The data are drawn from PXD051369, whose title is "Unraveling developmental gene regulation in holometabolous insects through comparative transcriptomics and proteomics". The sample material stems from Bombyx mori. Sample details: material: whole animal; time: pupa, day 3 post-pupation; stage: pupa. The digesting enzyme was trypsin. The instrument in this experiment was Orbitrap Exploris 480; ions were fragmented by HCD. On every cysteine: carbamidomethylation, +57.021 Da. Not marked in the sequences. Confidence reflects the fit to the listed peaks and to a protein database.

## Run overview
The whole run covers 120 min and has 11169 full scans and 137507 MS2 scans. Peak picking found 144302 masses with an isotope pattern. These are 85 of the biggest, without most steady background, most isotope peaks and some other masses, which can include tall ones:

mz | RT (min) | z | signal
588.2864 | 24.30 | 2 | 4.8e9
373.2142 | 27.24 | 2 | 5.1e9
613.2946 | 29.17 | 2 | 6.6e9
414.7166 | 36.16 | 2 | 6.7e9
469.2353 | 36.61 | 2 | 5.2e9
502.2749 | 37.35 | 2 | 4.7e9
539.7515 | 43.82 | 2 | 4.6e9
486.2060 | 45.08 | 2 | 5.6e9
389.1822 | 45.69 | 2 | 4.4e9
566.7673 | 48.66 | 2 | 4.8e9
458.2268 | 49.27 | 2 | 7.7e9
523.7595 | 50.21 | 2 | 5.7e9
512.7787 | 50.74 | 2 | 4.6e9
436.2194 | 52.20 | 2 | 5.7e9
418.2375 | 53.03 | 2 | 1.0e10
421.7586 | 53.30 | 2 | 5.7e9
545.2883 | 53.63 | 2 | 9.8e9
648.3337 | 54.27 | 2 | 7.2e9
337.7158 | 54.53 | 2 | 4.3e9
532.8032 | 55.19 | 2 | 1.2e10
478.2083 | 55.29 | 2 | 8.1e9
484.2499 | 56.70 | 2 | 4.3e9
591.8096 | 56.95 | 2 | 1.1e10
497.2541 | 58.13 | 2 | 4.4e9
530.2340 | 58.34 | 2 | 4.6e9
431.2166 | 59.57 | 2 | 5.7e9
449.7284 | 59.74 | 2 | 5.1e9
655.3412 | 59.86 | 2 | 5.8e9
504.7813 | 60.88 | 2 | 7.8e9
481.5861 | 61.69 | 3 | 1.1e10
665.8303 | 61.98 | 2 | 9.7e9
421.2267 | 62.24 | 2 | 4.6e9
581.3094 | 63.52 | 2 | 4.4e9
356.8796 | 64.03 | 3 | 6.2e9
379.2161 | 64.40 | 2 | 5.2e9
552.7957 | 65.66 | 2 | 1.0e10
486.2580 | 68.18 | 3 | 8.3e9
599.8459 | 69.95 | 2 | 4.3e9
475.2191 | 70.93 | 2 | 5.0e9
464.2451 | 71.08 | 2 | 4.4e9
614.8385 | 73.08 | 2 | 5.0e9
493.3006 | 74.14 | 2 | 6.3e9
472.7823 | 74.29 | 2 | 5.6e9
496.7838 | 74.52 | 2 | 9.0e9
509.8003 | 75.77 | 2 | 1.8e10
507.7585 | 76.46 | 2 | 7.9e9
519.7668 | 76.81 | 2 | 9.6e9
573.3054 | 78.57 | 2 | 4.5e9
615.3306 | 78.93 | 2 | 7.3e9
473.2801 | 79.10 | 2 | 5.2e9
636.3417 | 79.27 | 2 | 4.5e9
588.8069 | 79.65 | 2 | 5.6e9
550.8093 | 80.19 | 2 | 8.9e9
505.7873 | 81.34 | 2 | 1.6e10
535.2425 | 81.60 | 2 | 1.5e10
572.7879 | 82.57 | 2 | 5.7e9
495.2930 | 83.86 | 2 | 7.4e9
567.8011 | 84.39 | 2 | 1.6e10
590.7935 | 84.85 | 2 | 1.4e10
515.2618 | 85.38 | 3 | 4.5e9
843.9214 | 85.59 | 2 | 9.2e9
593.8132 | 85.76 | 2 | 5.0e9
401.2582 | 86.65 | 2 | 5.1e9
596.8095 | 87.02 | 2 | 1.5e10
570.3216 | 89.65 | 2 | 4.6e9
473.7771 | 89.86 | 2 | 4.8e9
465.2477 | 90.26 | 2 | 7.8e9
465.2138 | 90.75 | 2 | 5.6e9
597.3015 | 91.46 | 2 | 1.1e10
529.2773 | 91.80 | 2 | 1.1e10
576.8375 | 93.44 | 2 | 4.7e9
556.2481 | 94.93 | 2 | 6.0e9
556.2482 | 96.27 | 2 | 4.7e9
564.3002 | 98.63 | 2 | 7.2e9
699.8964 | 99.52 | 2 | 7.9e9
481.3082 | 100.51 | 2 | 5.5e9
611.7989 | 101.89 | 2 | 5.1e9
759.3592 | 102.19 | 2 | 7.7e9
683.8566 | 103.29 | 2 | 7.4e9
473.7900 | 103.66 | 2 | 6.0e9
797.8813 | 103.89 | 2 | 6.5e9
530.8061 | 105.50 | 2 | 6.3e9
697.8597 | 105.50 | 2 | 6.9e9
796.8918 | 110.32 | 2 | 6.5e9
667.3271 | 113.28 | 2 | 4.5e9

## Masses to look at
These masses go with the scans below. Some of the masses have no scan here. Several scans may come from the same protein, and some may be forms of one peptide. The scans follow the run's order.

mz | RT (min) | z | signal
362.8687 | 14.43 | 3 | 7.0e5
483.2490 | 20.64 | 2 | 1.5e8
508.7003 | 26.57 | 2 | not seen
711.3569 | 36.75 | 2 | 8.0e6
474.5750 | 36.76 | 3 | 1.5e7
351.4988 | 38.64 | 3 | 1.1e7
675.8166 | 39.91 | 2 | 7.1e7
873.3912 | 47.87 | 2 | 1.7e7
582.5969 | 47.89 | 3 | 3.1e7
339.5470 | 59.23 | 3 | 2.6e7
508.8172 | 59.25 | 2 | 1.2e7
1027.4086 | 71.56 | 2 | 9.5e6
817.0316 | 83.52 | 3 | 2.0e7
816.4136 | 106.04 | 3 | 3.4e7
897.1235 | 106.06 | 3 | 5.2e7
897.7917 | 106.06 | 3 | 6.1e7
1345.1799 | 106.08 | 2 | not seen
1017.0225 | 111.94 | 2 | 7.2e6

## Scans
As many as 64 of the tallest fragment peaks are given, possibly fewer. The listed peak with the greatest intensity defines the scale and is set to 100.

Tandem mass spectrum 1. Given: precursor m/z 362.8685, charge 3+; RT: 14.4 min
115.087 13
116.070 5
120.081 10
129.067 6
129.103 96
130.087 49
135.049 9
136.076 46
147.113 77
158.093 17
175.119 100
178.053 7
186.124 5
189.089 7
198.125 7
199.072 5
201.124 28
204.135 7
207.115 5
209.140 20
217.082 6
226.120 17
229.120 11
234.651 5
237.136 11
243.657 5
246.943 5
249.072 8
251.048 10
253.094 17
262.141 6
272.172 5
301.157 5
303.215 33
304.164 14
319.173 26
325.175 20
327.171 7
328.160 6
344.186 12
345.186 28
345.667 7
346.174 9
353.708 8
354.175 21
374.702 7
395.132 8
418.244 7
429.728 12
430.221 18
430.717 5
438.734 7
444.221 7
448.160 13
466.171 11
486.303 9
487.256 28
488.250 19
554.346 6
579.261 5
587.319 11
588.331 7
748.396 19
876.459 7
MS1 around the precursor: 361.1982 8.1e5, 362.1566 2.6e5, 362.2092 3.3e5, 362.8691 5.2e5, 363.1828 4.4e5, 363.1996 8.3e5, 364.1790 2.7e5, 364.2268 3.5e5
Peak assignments: 158.093 [y1-NH3], 175.119 [y1], 303.215 [y2], 325.175 [y8^3], 374.702 [y6^2], 418.244 [y3], 429.728 [y7-H2O^2], 430.221 [y7-NH3^2], 438.734 [y7^2], 487.256 [y8^2], 748.396 [y6], 876.459 [y7]
Best candidate: LPQSDKDKR
Confidence: highly likely
Other candidates: none in contention
Source protein: Histone deacetylase (A0A8R2ATV6)

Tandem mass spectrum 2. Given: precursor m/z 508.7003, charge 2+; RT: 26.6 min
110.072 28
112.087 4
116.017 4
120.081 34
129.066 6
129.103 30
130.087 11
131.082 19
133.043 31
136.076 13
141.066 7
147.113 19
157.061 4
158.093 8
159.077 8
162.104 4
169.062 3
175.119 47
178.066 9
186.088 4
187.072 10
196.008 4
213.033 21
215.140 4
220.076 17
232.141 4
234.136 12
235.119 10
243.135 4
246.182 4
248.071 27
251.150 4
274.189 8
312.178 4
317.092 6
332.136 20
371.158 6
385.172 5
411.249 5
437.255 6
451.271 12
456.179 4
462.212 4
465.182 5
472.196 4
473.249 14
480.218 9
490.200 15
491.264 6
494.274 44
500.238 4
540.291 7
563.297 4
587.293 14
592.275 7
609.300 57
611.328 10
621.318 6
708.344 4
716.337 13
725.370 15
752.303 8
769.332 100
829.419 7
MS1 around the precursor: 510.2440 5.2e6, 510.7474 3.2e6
Peak assignments: 112.087 [immonium R-NH3], 133.043 [immonium C(cam)], 136.076 [immonium Y], 158.093 [y1-NH3], 175.119 [y1], 220.076 [a2], 248.071 [b2], 274.189 [y2], 385.172 [y6^2], 437.255 [y3], 465.182 [y7^2], 494.274 [y4], 592.275 [y5-NH3], 609.300 [y5], 752.303 [y6-NH3], 769.332 [y6]
Best candidate: SCCN(+0.98)GYVR
Confidence: almost certain
Other candidates: none in contention
Source protein: Fibrillin-like protein (AD10, Q8WPH3)

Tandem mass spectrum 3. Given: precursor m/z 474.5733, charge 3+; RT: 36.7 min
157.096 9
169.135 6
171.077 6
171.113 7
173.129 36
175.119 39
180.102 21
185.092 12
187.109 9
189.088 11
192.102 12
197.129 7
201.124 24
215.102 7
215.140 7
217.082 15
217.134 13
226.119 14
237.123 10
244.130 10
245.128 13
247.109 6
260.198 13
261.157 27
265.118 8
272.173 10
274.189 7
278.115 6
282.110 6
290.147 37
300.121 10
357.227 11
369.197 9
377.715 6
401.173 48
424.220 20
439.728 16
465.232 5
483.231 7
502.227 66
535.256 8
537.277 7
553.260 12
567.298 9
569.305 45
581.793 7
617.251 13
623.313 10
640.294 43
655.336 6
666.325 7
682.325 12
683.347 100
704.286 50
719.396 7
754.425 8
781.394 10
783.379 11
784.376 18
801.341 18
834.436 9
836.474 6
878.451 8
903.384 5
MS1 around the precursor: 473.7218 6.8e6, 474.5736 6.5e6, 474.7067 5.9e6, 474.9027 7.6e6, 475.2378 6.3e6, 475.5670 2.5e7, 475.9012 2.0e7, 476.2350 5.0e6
Peak assignments: 173.129 [a2], 201.124 [b2], 244.130 [y2-NH3], 261.157 [y2], 357.227 [b3], 424.220 [y3], 483.231 [int(RPDN)], 535.256 [y4-H2O], 553.260 [y4], 569.305 [b5], 640.294 [y5], 666.325 [b6-NH3], 683.347 [b6]
Best candidate: SIRPDNVSEYNK
Confidence: almost certain
Other candidates: none in contention
Source protein: Histone deacetylase (A0A8R2ATV6)
Looks chimeric with: FPSDPDDR [z=2] - 175.119 [y1], 245.128 [b2], 290.147 [y2], 502.227 [y4], 617.251 [y5], 704.286 [y6], 801.341 [y7]

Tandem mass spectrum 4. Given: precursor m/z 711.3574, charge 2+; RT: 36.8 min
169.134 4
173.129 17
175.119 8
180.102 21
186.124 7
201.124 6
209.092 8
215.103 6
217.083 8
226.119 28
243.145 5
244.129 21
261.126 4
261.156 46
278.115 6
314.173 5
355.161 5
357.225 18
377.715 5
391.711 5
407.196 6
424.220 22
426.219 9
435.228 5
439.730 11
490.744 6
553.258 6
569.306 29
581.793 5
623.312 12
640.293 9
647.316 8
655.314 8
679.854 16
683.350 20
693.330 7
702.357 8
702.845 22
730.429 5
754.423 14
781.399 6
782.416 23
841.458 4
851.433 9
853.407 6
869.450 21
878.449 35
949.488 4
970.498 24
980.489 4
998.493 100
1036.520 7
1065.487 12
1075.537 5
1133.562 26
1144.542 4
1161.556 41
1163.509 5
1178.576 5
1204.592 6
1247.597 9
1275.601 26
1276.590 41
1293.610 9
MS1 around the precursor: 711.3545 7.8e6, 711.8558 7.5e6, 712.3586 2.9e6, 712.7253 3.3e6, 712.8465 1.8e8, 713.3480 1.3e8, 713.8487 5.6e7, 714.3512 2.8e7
The same neutral mass as scan 3, in a different charge state and at about the same time. The peaks in common include that scan's b2, b3, b5, b6, y2, y3, y4 and y5.
Peak assignments: 173.129 [a2], 201.124 [b2], 217.083 [int(SE)], 243.145 [y2-H2O], 244.129 [y2-NH3], 261.156 [y2], 278.115 [int(YN)], 357.225 [b3], 391.711 [b7^2], 407.196 [y3-NH3], 424.220 [y3], 426.219 [b8-H2O^2], 435.228 [b8^2], 490.744 [b9-H2O^2], 553.258 [y4], 569.306 [b5], 640.293 [y5], 683.350 [b6], 702.357 [precursor-H2O^2], 702.845 [precursor-NH3^2], 754.423 [a7], 782.416 [b7], 841.458 [a8], 851.433 [b8-H2O], 853.407 [y7], 869.450 [b8], 970.498 [a9], 980.489 [b9-H2O], 998.493 [b9], 1065.487 [y9], 1133.562 [a10], 1161.556 [b10], 1247.597 [a11], 1275.601 [b11]
Best candidate: SIRPDNVSEYNK
Confidence: almost certain
Other candidates: none in contention
Source protein: Histone deacetylase (A0A8R2ATV6)

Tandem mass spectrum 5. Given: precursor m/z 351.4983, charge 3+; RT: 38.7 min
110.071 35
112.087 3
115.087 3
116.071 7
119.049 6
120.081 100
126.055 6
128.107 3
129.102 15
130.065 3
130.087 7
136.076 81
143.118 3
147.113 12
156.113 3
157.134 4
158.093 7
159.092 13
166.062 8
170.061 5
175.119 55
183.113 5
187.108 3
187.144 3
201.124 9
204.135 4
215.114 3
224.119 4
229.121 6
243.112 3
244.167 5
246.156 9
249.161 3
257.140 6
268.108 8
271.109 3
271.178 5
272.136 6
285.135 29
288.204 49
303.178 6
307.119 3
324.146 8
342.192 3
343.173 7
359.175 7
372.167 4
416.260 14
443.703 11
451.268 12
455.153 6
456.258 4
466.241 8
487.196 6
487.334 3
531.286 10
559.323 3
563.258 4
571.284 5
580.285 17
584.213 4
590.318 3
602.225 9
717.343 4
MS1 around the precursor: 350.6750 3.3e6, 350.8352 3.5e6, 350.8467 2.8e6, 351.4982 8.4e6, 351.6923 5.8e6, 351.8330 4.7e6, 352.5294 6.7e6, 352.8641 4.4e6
Peak assignments: 110.071 [immonium H], 112.087 [immonium R-NH3], 120.081 [immonium F], 136.076 [immonium Y], 158.093 [y1-NH3], 175.119 [y1], 257.140 [a2], 271.178 [y2-NH3], 285.135 [b2], 288.204 [y2], 372.167 [b3], 451.268 [y3], 455.153 [int(HSDD)], 487.196 [b4], 584.213 [b5-H2O], 602.225 [b5]
Best candidate: FHSDDYIR
Confidence: almost certain
Other candidates: none in contention
Source protein: Histone deacetylase (A0A8R2ATV6)

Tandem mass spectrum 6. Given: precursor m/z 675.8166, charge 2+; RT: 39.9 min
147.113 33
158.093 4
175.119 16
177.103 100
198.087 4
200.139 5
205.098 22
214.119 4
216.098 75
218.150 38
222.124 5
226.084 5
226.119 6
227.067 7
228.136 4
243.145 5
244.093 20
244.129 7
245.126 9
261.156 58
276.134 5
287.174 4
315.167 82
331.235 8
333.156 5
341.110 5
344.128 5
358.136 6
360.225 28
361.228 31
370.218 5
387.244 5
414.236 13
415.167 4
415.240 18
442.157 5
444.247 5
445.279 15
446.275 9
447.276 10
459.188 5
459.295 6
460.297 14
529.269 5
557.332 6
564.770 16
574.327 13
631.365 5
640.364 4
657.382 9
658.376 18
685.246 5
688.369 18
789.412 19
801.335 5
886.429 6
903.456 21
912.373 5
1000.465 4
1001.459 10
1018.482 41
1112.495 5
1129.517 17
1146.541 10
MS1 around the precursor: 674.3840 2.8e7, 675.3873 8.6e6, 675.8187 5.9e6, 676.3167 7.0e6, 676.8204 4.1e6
Peak assignments: 147.113 [y1], 177.103 [a2], 198.087 [int(NT-H2O)], 200.139 [y2-H2O], 205.098 [b2], 216.098 [int(NT)], 218.150 [y2], 228.136 [int(NI)], 244.093 [int(QD)], 276.134 [int(FQ)], 331.235 [y3], 333.156 [b3], 358.136 [int(QDN)], 445.279 [y4], 564.770 [y10-H2O^2], 574.327 [y5], 688.369 [y6], 789.412 [y7], 886.429 [y8-NH3], 903.456 [y8], 1000.465 [y9-H2O], 1001.459 [y9-NH3], 1018.482 [y9], 1129.517 [y10-NH3], 1146.541 [y10]
Best candidate: GFQDNTNENIAK
Confidence: almost certain
Other candidates: none in contention
Source protein: Fibrillin-like protein (AD10, Q8WPH3)

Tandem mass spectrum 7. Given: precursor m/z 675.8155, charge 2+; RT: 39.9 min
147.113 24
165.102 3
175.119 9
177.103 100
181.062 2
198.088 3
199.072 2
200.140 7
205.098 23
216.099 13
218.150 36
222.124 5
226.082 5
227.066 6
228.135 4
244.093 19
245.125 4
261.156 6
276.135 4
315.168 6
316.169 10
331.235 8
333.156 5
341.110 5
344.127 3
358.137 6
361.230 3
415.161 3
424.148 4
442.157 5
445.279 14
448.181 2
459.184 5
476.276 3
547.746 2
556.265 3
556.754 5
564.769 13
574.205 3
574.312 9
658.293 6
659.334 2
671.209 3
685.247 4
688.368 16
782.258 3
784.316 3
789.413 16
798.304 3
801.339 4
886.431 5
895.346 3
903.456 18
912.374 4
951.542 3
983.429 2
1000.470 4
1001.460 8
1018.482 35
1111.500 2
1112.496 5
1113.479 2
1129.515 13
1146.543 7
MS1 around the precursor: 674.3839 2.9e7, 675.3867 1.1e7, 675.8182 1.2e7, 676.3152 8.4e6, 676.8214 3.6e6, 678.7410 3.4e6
The same precursor as scan 6 and at about the same time. The peaks in common include that scan's y2, y3, y4, y6, y7, y8, y9 and y10.
Peak assignments: 147.113 [y1], 177.103 [a2], 198.088 [int(NT-H2O)], 200.140 [y2-H2O], 205.098 [b2], 216.099 [int(NT)], 218.150 [y2], 228.135 [int(NI)], 244.093 [int(QD)], 276.135 [int(FQ)], 331.235 [y3], 333.156 [b3], 358.137 [int(QDN)], 445.279 [y4], 448.181 [b4], 459.184 [int(QDNT)], 564.769 [y10-H2O^2], 688.368 [y6], 789.413 [y7], 886.431 [y8-NH3], 903.456 [y8], 1000.470 [y9-H2O], 1001.460 [y9-NH3], 1018.482 [y9], 1129.515 [y10-NH3], 1146.543 [y10]
Best candidate: GFQDNTNENIAK
Confidence: highly likely
Other candidates: none in contention
Source protein: Fibrillin-like protein (AD10, Q8WPH3)

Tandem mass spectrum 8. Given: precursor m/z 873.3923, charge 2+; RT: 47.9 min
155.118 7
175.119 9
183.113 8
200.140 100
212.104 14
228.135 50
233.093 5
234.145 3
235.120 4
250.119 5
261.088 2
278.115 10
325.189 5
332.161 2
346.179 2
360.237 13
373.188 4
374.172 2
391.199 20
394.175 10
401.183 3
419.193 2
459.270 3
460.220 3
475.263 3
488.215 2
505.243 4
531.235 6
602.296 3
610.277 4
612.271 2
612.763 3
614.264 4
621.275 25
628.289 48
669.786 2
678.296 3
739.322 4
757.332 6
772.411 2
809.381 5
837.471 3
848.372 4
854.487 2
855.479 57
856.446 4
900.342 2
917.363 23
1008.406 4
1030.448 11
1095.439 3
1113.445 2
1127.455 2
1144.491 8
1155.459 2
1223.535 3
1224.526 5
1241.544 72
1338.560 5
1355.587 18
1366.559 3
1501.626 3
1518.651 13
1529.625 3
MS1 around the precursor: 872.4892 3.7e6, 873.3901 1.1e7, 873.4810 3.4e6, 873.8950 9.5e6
Peak assignments: 200.140 [a2], 212.104 [int(NP)], 228.135 [b2], 234.145 [y2], 235.120 [int(PH)], 250.119 [int(YN-CO)], 278.115 [int(YN)], 325.189 [int(PNI)], 373.188 [b3-H2O], 374.172 [b3-NH3], 391.199 [b3], 394.175 [y3], 488.215 [b4-NH3], 505.243 [b4], 531.235 [y4], 602.296 [b5], 610.277 [y5-H2O], 612.271 [y10-H2O^2], 612.763 [y10-NH3^2], 614.264 [int(PNICE)], 621.275 [y10^2], 628.289 [y5], 669.786 [y11-NH3^2], 678.296 [y11^2], 739.322 [y6-H2O], 757.332 [y6], 900.342 [y7-NH3], 917.363 [y7], 1030.448 [y8], 1127.455 [y9-NH3], 1144.491 [y9], 1223.535 [y10-H2O], 1224.526 [y10-NH3], 1241.544 [y10], 1338.560 [y11-NH3], 1355.587 [y11], 1501.626 [y12-NH3], 1518.651 [y12]
Best candidate: NIYNPNICEPHCSK
Confidence: almost certain
Other candidates: none in contention
Source protein: Fibrillin-like protein (AD10, Q8WPH3)

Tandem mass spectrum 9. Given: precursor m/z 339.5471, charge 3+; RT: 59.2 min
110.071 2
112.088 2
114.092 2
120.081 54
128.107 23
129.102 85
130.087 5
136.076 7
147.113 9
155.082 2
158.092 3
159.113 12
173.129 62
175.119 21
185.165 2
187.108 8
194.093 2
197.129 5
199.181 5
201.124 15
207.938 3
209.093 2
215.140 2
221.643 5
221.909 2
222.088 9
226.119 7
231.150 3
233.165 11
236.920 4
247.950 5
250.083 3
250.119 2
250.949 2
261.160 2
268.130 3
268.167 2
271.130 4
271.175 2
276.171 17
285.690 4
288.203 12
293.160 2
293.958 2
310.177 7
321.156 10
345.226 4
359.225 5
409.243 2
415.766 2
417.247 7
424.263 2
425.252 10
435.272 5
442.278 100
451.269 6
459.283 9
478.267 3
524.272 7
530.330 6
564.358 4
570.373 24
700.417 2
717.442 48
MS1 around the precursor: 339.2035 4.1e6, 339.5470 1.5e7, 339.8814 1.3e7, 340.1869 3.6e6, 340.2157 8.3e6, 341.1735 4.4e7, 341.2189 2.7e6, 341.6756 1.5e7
Peak assignments: 112.088 [immonium R-NH3], 120.081 [immonium F], 155.082 [int(PG)], 158.092 [y1-NH3], 159.113 [a2], 173.129 [int(SI-CO)], 175.119 [y1], 187.108 [b2], 201.124 [int(SI)], 221.643 [y4^2], 233.165 [int(IF-CO)], 261.160 [int(IF)], 268.167 [int(PGL)], 271.175 [y2-NH3], 276.171 [int(FK)], 285.690 [y5^2], 288.203 [y2], 345.226 [y3], 359.225 [y6^2], 415.766 [y7^2], 425.252 [y4-NH3], 442.278 [y4], 459.283 [y8^2], 570.373 [y5], 700.417 [y6-NH3], 717.442 [y6]
Best candidate: VSIFKPGLR
Confidence: almost certain
Other candidates: none in contention
Source protein: Mitochondrial single-stranded DNA-binding protein (732919, Q1HQ48)

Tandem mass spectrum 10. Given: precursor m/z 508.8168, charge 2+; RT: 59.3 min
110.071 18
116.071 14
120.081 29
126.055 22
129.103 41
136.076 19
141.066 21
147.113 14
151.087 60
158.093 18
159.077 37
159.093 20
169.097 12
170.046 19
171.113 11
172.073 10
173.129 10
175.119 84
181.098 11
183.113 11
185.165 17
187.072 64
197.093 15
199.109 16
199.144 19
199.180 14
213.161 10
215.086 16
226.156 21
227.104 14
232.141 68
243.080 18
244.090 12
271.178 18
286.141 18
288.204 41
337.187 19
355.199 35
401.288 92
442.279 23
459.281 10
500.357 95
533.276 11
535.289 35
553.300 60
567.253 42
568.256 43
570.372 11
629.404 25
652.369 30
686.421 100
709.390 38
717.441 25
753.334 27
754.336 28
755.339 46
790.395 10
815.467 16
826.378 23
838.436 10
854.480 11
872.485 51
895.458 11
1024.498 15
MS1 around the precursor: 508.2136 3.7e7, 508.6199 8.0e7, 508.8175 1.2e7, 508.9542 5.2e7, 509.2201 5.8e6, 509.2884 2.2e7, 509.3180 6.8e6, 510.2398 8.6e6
The same neutral mass as scan 9, in a different charge state and at about the same time. The peaks in common include scan 9's y1, y2, y4, y5, y6 and y8^2.
Peak assignments: 120.081 [immonium F], 158.093 [y1-NH3], 169.097 [b2-H2O], 175.119 [y1], 271.178 [y2-NH3], 288.204 [y2], 442.279 [y4], 459.281 [y8^2], 570.372 [y5], 717.441 [y6]
Best candidate: VSIFKPGLR
Confidence: almost certain
Other candidates: none in contention
Source protein: Mitochondrial single-stranded DNA-binding protein (732919, Q1HQ48)
Looks chimeric with: KPEPTVGEGEVLIR [z=3] - 226.156 [b2], 355.199 [b3], 401.288 [y3], 500.357 [y4], 553.300 [b5], 652.369 [b6], 686.421 [y6], 709.390 [b7], 815.467 [y7], 838.436 [b8], 872.485 [y8], 895.458 [b9], 1024.498 [b10]

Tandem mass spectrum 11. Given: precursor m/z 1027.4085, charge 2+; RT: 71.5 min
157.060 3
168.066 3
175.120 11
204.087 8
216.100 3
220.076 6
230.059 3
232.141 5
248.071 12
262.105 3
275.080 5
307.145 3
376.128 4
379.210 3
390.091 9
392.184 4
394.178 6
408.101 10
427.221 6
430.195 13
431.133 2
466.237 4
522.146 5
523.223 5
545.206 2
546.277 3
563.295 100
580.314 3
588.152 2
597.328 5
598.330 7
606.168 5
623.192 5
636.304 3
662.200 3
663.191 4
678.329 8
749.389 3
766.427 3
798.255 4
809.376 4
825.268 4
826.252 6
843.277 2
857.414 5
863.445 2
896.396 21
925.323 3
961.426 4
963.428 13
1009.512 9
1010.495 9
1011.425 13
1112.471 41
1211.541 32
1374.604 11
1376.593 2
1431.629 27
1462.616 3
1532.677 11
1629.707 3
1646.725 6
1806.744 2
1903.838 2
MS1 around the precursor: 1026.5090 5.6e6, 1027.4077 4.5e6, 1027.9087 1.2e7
Peak assignments: 175.120 [y1], 216.100 [int(NT)], 220.076 [a2], 230.059 [b2-H2O], 248.071 [b2], 275.080 [int(CN)], 376.128 [int(CNT)], 379.210 [y3], 390.091 [b3-H2O], 408.101 [b3], 522.146 [b4], 563.295 [y5], 606.168 [b5-NH3], 623.192 [b5], 662.200 [b6-H2O], 663.191 [b6-NH3], 678.329 [y6], 825.268 [b7-H2O], 826.252 [b7-NH3], 843.277 [b7], 896.396 [y8], 925.323 [b8-NH3], 1011.425 [y9], 1112.471 [y10], 1211.541 [y11], 1374.604 [y12], 1431.629 [y13], 1532.677 [y14], 1646.725 [y15], 1806.744 [y16]
Best candidate: CSCNTGYVTDSMDPSGFR
Confidence: almost certain
Other candidates: none in contention
Source protein: Fibrillin-like protein (AD10, Q8WPH3)

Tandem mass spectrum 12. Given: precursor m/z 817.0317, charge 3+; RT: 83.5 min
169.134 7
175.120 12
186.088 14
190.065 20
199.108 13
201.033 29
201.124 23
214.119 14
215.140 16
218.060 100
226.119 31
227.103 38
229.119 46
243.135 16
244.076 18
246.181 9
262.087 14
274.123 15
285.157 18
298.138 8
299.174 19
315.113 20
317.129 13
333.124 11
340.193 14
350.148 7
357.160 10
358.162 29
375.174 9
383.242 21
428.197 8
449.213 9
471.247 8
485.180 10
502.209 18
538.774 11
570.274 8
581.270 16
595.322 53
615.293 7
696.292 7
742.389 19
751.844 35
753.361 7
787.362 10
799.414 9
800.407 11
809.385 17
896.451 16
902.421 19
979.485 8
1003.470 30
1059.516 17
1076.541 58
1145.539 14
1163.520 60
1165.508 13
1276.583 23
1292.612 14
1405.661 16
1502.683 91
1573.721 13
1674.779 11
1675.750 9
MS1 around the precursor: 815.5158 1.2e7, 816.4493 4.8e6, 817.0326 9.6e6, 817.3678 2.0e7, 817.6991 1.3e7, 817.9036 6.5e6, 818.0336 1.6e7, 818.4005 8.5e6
Peak assignments: 186.088 [int(NA)], 190.065 [a2], 199.108 [int(PE-CO)], 214.119 [int(VN)], 215.140 [int(EI-CO)], 218.060 [b2], 227.103 [int(PE)], 243.135 [int(EI)], 244.076 [int(CT-H2O)], 246.181 [y2], 262.087 [int(CT)], 274.123 [int(LC)], 285.157 [int(VNA)], 298.138 [int(APE)], 299.174 [int(NAL)], 315.113 [int(CTA-H2O)], 317.129 [b3], 333.124 [int(CTA)], 350.148 [int(PDH)], 383.242 [y3], 449.213 [int(PDHV)], 485.180 [b5-NH3], 502.209 [b5], 595.322 [y5], 615.293 [b6], 742.389 [y6], 751.844 [y12^2], 787.362 [y13^2], 902.421 [y7], 1003.470 [y8], 1276.583 [y10], 1502.683 [y12], 1573.721 [y13], 1674.779 [y14]
Best candidate: GCVNALCTAPEICTCFPDHVK
Confidence: almost certain
Other candidates: none in contention
Source protein: Fibrillin-like protein (AD10, Q8WPH3)

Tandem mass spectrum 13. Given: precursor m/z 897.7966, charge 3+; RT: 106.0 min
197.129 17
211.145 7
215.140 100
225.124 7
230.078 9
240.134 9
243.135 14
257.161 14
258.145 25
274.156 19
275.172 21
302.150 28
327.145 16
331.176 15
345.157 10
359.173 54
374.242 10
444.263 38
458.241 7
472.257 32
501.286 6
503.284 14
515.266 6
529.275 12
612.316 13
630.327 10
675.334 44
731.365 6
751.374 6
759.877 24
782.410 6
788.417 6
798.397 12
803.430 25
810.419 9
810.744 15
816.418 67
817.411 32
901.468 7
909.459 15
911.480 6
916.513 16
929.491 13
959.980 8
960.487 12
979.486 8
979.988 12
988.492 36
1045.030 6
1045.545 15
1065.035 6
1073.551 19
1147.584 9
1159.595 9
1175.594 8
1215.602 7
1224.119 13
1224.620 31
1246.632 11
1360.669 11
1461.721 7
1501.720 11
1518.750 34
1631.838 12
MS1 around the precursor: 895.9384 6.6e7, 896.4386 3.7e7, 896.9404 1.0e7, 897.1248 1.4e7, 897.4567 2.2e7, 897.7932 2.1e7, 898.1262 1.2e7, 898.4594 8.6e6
Peak assignments: 211.145 [int(IP)], 215.140 [a2], 225.124 [b2-H2O], 243.135 [b2], 257.161 [y2-H2O], 258.145 [y2-NH3], 275.172 [y2], 302.150 [int(PGF)], 327.145 [int(GTW-H2O)], 345.157 [int(GTW)], 359.173 [int(PGFG)], 374.242 [y3], 458.241 [int(IGTW)], 472.257 [int(PGFGI)], 503.284 [y4], 529.275 [int(PGFGIG)], 675.334 [y6], 731.365 [y13^2], 759.877 [y14^2], 803.430 [y7], 816.418 [y15^2], 909.459 [y16^2], 916.513 [y8], 959.980 [y17^2], 960.487 [y17^2+i], 979.486 [y18-H2O^2], 979.988 [y18-NH3^2], 988.492 [y18^2], 1045.030 [y19^2], 1065.035 [y20-NH3^2], 1073.551 [y20^2], 1159.595 [y10], 1175.594 [y22^2], 1215.602 [y23-NH3^2], 1224.119 [y23^2], 1224.620 [y23^2+i], 1246.632 [y11], 1360.669 [y12], 1461.721 [y13], 1501.720 [y14-NH3], 1518.750 [y14], 1631.838 [y15]
Best candidate: EIPGFGIGTWLGTNSNELKGDEVQK via the M+2 peak
Confidence: highly likely
Other candidates: none in contention
Source protein: Aldo-keto reductase (101746802, H9IVT6)

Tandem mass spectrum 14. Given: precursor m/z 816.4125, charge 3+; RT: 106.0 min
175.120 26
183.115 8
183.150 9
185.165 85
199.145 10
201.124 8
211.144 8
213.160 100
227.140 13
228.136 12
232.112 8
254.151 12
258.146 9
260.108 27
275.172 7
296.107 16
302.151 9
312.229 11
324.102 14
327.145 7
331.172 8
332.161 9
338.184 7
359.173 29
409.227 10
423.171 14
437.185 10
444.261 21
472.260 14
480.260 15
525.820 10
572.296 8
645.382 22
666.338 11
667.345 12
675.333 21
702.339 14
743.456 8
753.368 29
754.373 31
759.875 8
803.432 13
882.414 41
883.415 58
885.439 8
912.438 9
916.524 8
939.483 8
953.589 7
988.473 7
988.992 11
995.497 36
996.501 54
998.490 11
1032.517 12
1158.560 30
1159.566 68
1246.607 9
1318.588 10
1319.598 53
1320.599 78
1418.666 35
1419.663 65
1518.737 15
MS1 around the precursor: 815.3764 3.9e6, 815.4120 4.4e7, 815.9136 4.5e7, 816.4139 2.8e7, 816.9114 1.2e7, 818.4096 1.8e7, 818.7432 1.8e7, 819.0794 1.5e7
Peak assignments: 258.146 [y2-NH3], 275.172 [y2], 302.151 [b3], 359.173 [b4], 444.261 [a5], 472.260 [b5], 675.333 [y6], 759.875 [y14^2], 803.432 [y7], 916.524 [y8], 988.473 [y18^2], 1246.607 [y11], 1518.737 [y14]
Best candidate: PGFGIGTWLGTNSNELKGDEVQK
Confidence: highly likely
Other candidates: none in contention
Source protein: Aldo-keto reductase (101746802, H9IVT6)

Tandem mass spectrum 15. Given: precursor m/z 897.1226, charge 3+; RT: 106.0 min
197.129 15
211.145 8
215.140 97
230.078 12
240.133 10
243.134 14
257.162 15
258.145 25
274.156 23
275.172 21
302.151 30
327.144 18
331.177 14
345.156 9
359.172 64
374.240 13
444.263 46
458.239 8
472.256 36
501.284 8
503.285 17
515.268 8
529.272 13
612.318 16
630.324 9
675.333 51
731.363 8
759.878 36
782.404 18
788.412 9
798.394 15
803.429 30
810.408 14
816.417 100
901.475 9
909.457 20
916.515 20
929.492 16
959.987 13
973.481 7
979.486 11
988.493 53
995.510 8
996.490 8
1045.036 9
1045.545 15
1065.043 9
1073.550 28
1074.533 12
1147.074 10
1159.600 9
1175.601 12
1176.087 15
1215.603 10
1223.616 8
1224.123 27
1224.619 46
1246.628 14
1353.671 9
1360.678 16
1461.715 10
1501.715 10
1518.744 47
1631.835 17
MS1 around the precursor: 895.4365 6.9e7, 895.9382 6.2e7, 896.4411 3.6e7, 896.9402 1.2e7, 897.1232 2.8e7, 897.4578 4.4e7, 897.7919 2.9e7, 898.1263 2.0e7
Relative to scan 14, this peptide measures about 242.13 Da heavier. Shared peaks include scan 14's y2, y6, y7, y8, y11, y14, y14^2 and y18^2.
Peak assignments: 211.145 [int(IP)], 215.140 [a2], 243.134 [b2], 257.162 [y2-H2O], 258.145 [y2-NH3], 275.172 [y2], 302.151 [int(PGF)], 327.144 [int(GTW-H2O)], 345.156 [int(GTW)], 359.172 [int(PGFG)], 374.240 [y3], 458.239 [int(IGTW)], 472.256 [int(PGFGI)], 503.285 [y4], 675.333 [y6], 731.363 [y13^2], 759.878 [y14^2], 803.429 [y7], 816.417 [y15^2], 909.457 [y16^2], 916.515 [y8], 959.987 [y17^2], 979.486 [y18-H2O^2], 988.493 [y18^2], 1045.036 [y19^2], 1045.545 [y9], 1065.043 [y20-NH3^2], 1073.550 [y20^2], 1147.074 [y21^2], 1159.600 [y10], 1175.601 [y22^2], 1215.603 [y23-NH3^2], 1224.123 [y23^2], 1224.619 [y23^2+i], 1246.628 [y11], 1360.678 [y12], 1461.715 [y13], 1501.715 [y14-NH3], 1518.744 [y14], 1631.835 [y15]
Best candidate: EIPGFGIGTWLGTNSNELKGDEVQK
Confidence: almost certain
Other candidates: none in contention
Source protein: Aldo-keto reductase (101746802, H9IVT6)

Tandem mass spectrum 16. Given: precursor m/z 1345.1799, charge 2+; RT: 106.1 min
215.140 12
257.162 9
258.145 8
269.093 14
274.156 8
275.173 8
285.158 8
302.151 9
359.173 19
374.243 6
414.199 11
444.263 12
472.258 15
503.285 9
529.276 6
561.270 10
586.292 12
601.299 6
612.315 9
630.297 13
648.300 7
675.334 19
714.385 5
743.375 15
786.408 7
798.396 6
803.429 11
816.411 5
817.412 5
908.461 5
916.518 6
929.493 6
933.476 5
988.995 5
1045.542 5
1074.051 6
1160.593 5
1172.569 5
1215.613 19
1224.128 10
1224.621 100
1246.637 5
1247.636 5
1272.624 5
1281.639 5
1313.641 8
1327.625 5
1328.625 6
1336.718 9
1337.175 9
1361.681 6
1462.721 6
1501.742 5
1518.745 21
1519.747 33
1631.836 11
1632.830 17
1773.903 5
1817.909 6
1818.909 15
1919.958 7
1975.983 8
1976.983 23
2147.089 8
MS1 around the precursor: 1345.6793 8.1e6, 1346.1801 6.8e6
Same neutral mass as scan 15, at another charge and at about the same time. Shared peaks include that scan's y6, y7, y8, y11, y14, y15, y15^2 and y23^2.
Peak assignments: 215.140 [a2], 257.162 [y2-H2O], 258.145 [y2-NH3], 275.173 [y2], 302.151 [int(PGF)], 359.173 [int(PGFG)], 374.243 [y3], 472.258 [int(PGFGI)], 503.285 [y4], 529.276 [int(PGFGIG)], 601.299 [b6], 675.334 [y6], 714.385 [b7], 786.408 [y7-NH3], 803.429 [y7], 816.411 [y15^2], 916.518 [y8], 1215.613 [y23-NH3^2], 1224.128 [y23^2], 1246.637 [y11], 1247.636 [y11+i], 1518.745 [y14], 1519.747 [y14+i], 1631.836 [y15], 1632.830 [y15+i], 1817.909 [y16], 1975.983 [y18]
Best candidate: EIPGFGIGTWLGTNSNELKGDEVQK
Confidence: almost certain
Other candidates: none in contention
Source protein: Aldo-keto reductase (101746802, H9IVT6)

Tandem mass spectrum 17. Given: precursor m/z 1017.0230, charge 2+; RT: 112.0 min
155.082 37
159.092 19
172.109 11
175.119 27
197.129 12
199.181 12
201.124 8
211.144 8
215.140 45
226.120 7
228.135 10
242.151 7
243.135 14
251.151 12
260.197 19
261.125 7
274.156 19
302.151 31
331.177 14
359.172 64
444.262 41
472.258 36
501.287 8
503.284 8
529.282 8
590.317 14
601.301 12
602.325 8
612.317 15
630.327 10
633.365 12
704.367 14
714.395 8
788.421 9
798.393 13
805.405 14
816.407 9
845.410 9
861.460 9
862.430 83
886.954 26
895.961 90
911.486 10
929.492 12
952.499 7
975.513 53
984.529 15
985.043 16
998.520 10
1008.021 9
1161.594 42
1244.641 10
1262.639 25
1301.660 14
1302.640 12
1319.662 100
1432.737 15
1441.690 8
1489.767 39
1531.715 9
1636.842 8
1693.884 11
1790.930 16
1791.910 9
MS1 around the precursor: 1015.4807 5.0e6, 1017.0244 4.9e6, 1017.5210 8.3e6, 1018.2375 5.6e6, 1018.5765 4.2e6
Compared with scan 16, the neutral mass is about 656.31 Da lighter. The peaks in common include that scan's b6 and b7. Moved by the same mass: scan 16's y8 to 260.197 (y2 here), y11 to 590.317 (y5 here), y14 to 862.430 (y8 here), y15 to 975.513 (y9 here), y16 to 1161.594 (y10 here).
Peak assignments: 155.082 [int(PG)], 159.092 [immonium W], 211.144 [int(IP)], 215.140 [a2], 228.135 [int(GIG)], 243.135 [b2], 260.197 [y2], 302.151 [int(PGF)], 359.172 [int(PGFG)], 472.258 [int(PGFGI)], 503.284 [y4], 529.282 [int(PGFGIG)], 590.317 [y5], 601.301 [b6], 704.367 [y6], 714.395 [b7], 805.405 [y7], 845.410 [y8-NH3], 862.430 [y8], 886.954 [y17-H2O^2], 895.961 [y17^2], 952.499 [y18^2], 975.513 [y9], 1008.021 [precursor-H2O^2], 1161.594 [y10], 1244.641 [y11-H2O], 1262.639 [y11], 1301.660 [y12-H2O], 1302.640 [y12-NH3], 1319.662 [y12], 1432.737 [y13], 1489.767 [y14], 1636.842 [y15], 1790.930 [y17]
Best candidate: EIPGFGIGTWLGTNSNELK
Confidence: almost certain
Other candidates: none in contention
Source protein: Aldo-keto reductase (101746802, H9IVT6)

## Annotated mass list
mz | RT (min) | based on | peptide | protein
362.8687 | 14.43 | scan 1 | LPQSDKDKR | Histone deacetylase (A0A8R2ATV6)
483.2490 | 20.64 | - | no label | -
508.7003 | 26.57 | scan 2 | SCCN(+0.98)GYVR | AD10
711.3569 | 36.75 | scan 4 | SIRPDNVSEYNK | Histone deacetylase (A0A8R2ATV6)
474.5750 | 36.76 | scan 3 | SIRPDNVSEYNK | Histone deacetylase (A0A8R2ATV6)
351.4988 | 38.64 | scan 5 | FHSDDYIR | Histone deacetylase (A0A8R2ATV6)
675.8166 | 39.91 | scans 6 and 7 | GFQDNTNENIAK | AD10
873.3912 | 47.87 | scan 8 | NIYNPNICEPHCSK | AD10
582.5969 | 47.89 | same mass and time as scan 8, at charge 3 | NIYNPNICEPHCSK | AD10
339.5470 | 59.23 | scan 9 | VSIFKPGLR | Mitochondrial single-stranded DNA-binding protein (Q1HQ48)
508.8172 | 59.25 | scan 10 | VSIFKPGLR | Mitochondrial single-stranded DNA-binding protein (Q1HQ48)
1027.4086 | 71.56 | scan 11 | CSCNTGYVTDSMDPSGFR | AD10
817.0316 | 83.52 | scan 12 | GCVNALCTAPEICTCFPDHVK | AD10
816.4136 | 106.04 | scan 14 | PGFGIGTWLGTNSNELKGDEVQK | Aldo-keto reductase (H9IVT6)
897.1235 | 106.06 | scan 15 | EIPGFGIGTWLGTNSNELKGDEVQK | Aldo-keto reductase (H9IVT6)
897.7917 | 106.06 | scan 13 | EIPGFGIGTWLGTNSNELKGDEVQK via the M+2 peak | Aldo-keto reductase (H9IVT6)
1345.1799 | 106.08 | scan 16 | EIPGFGIGTWLGTNSNELKGDEVQK | Aldo-keto reductase (H9IVT6)
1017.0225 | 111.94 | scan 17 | EIPGFGIGTWLGTNSNELK | Aldo-keto reductase (H9IVT6)

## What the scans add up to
- Scans 1, 3, 4 and 5: 3 peptides of Histone deacetylase (A0A8R2ATV6). These scans cover residues 67-74, 78-89 and 405-413 of its 483 residues.
- Scans 2, 6, 7, 8, 11 and 12: 5 peptides of Fibrillin-like protein (AD10, Q8WPH3). These scans cover residues 31-42, 99-141 and 520-537 of its 580 residues.
- Scans 13, 14, 15, 16 and 17: 3 peptides of Aldo-keto reductase (101746802, H9IVT6). These scans cover residues 35-59 of its 331 residues.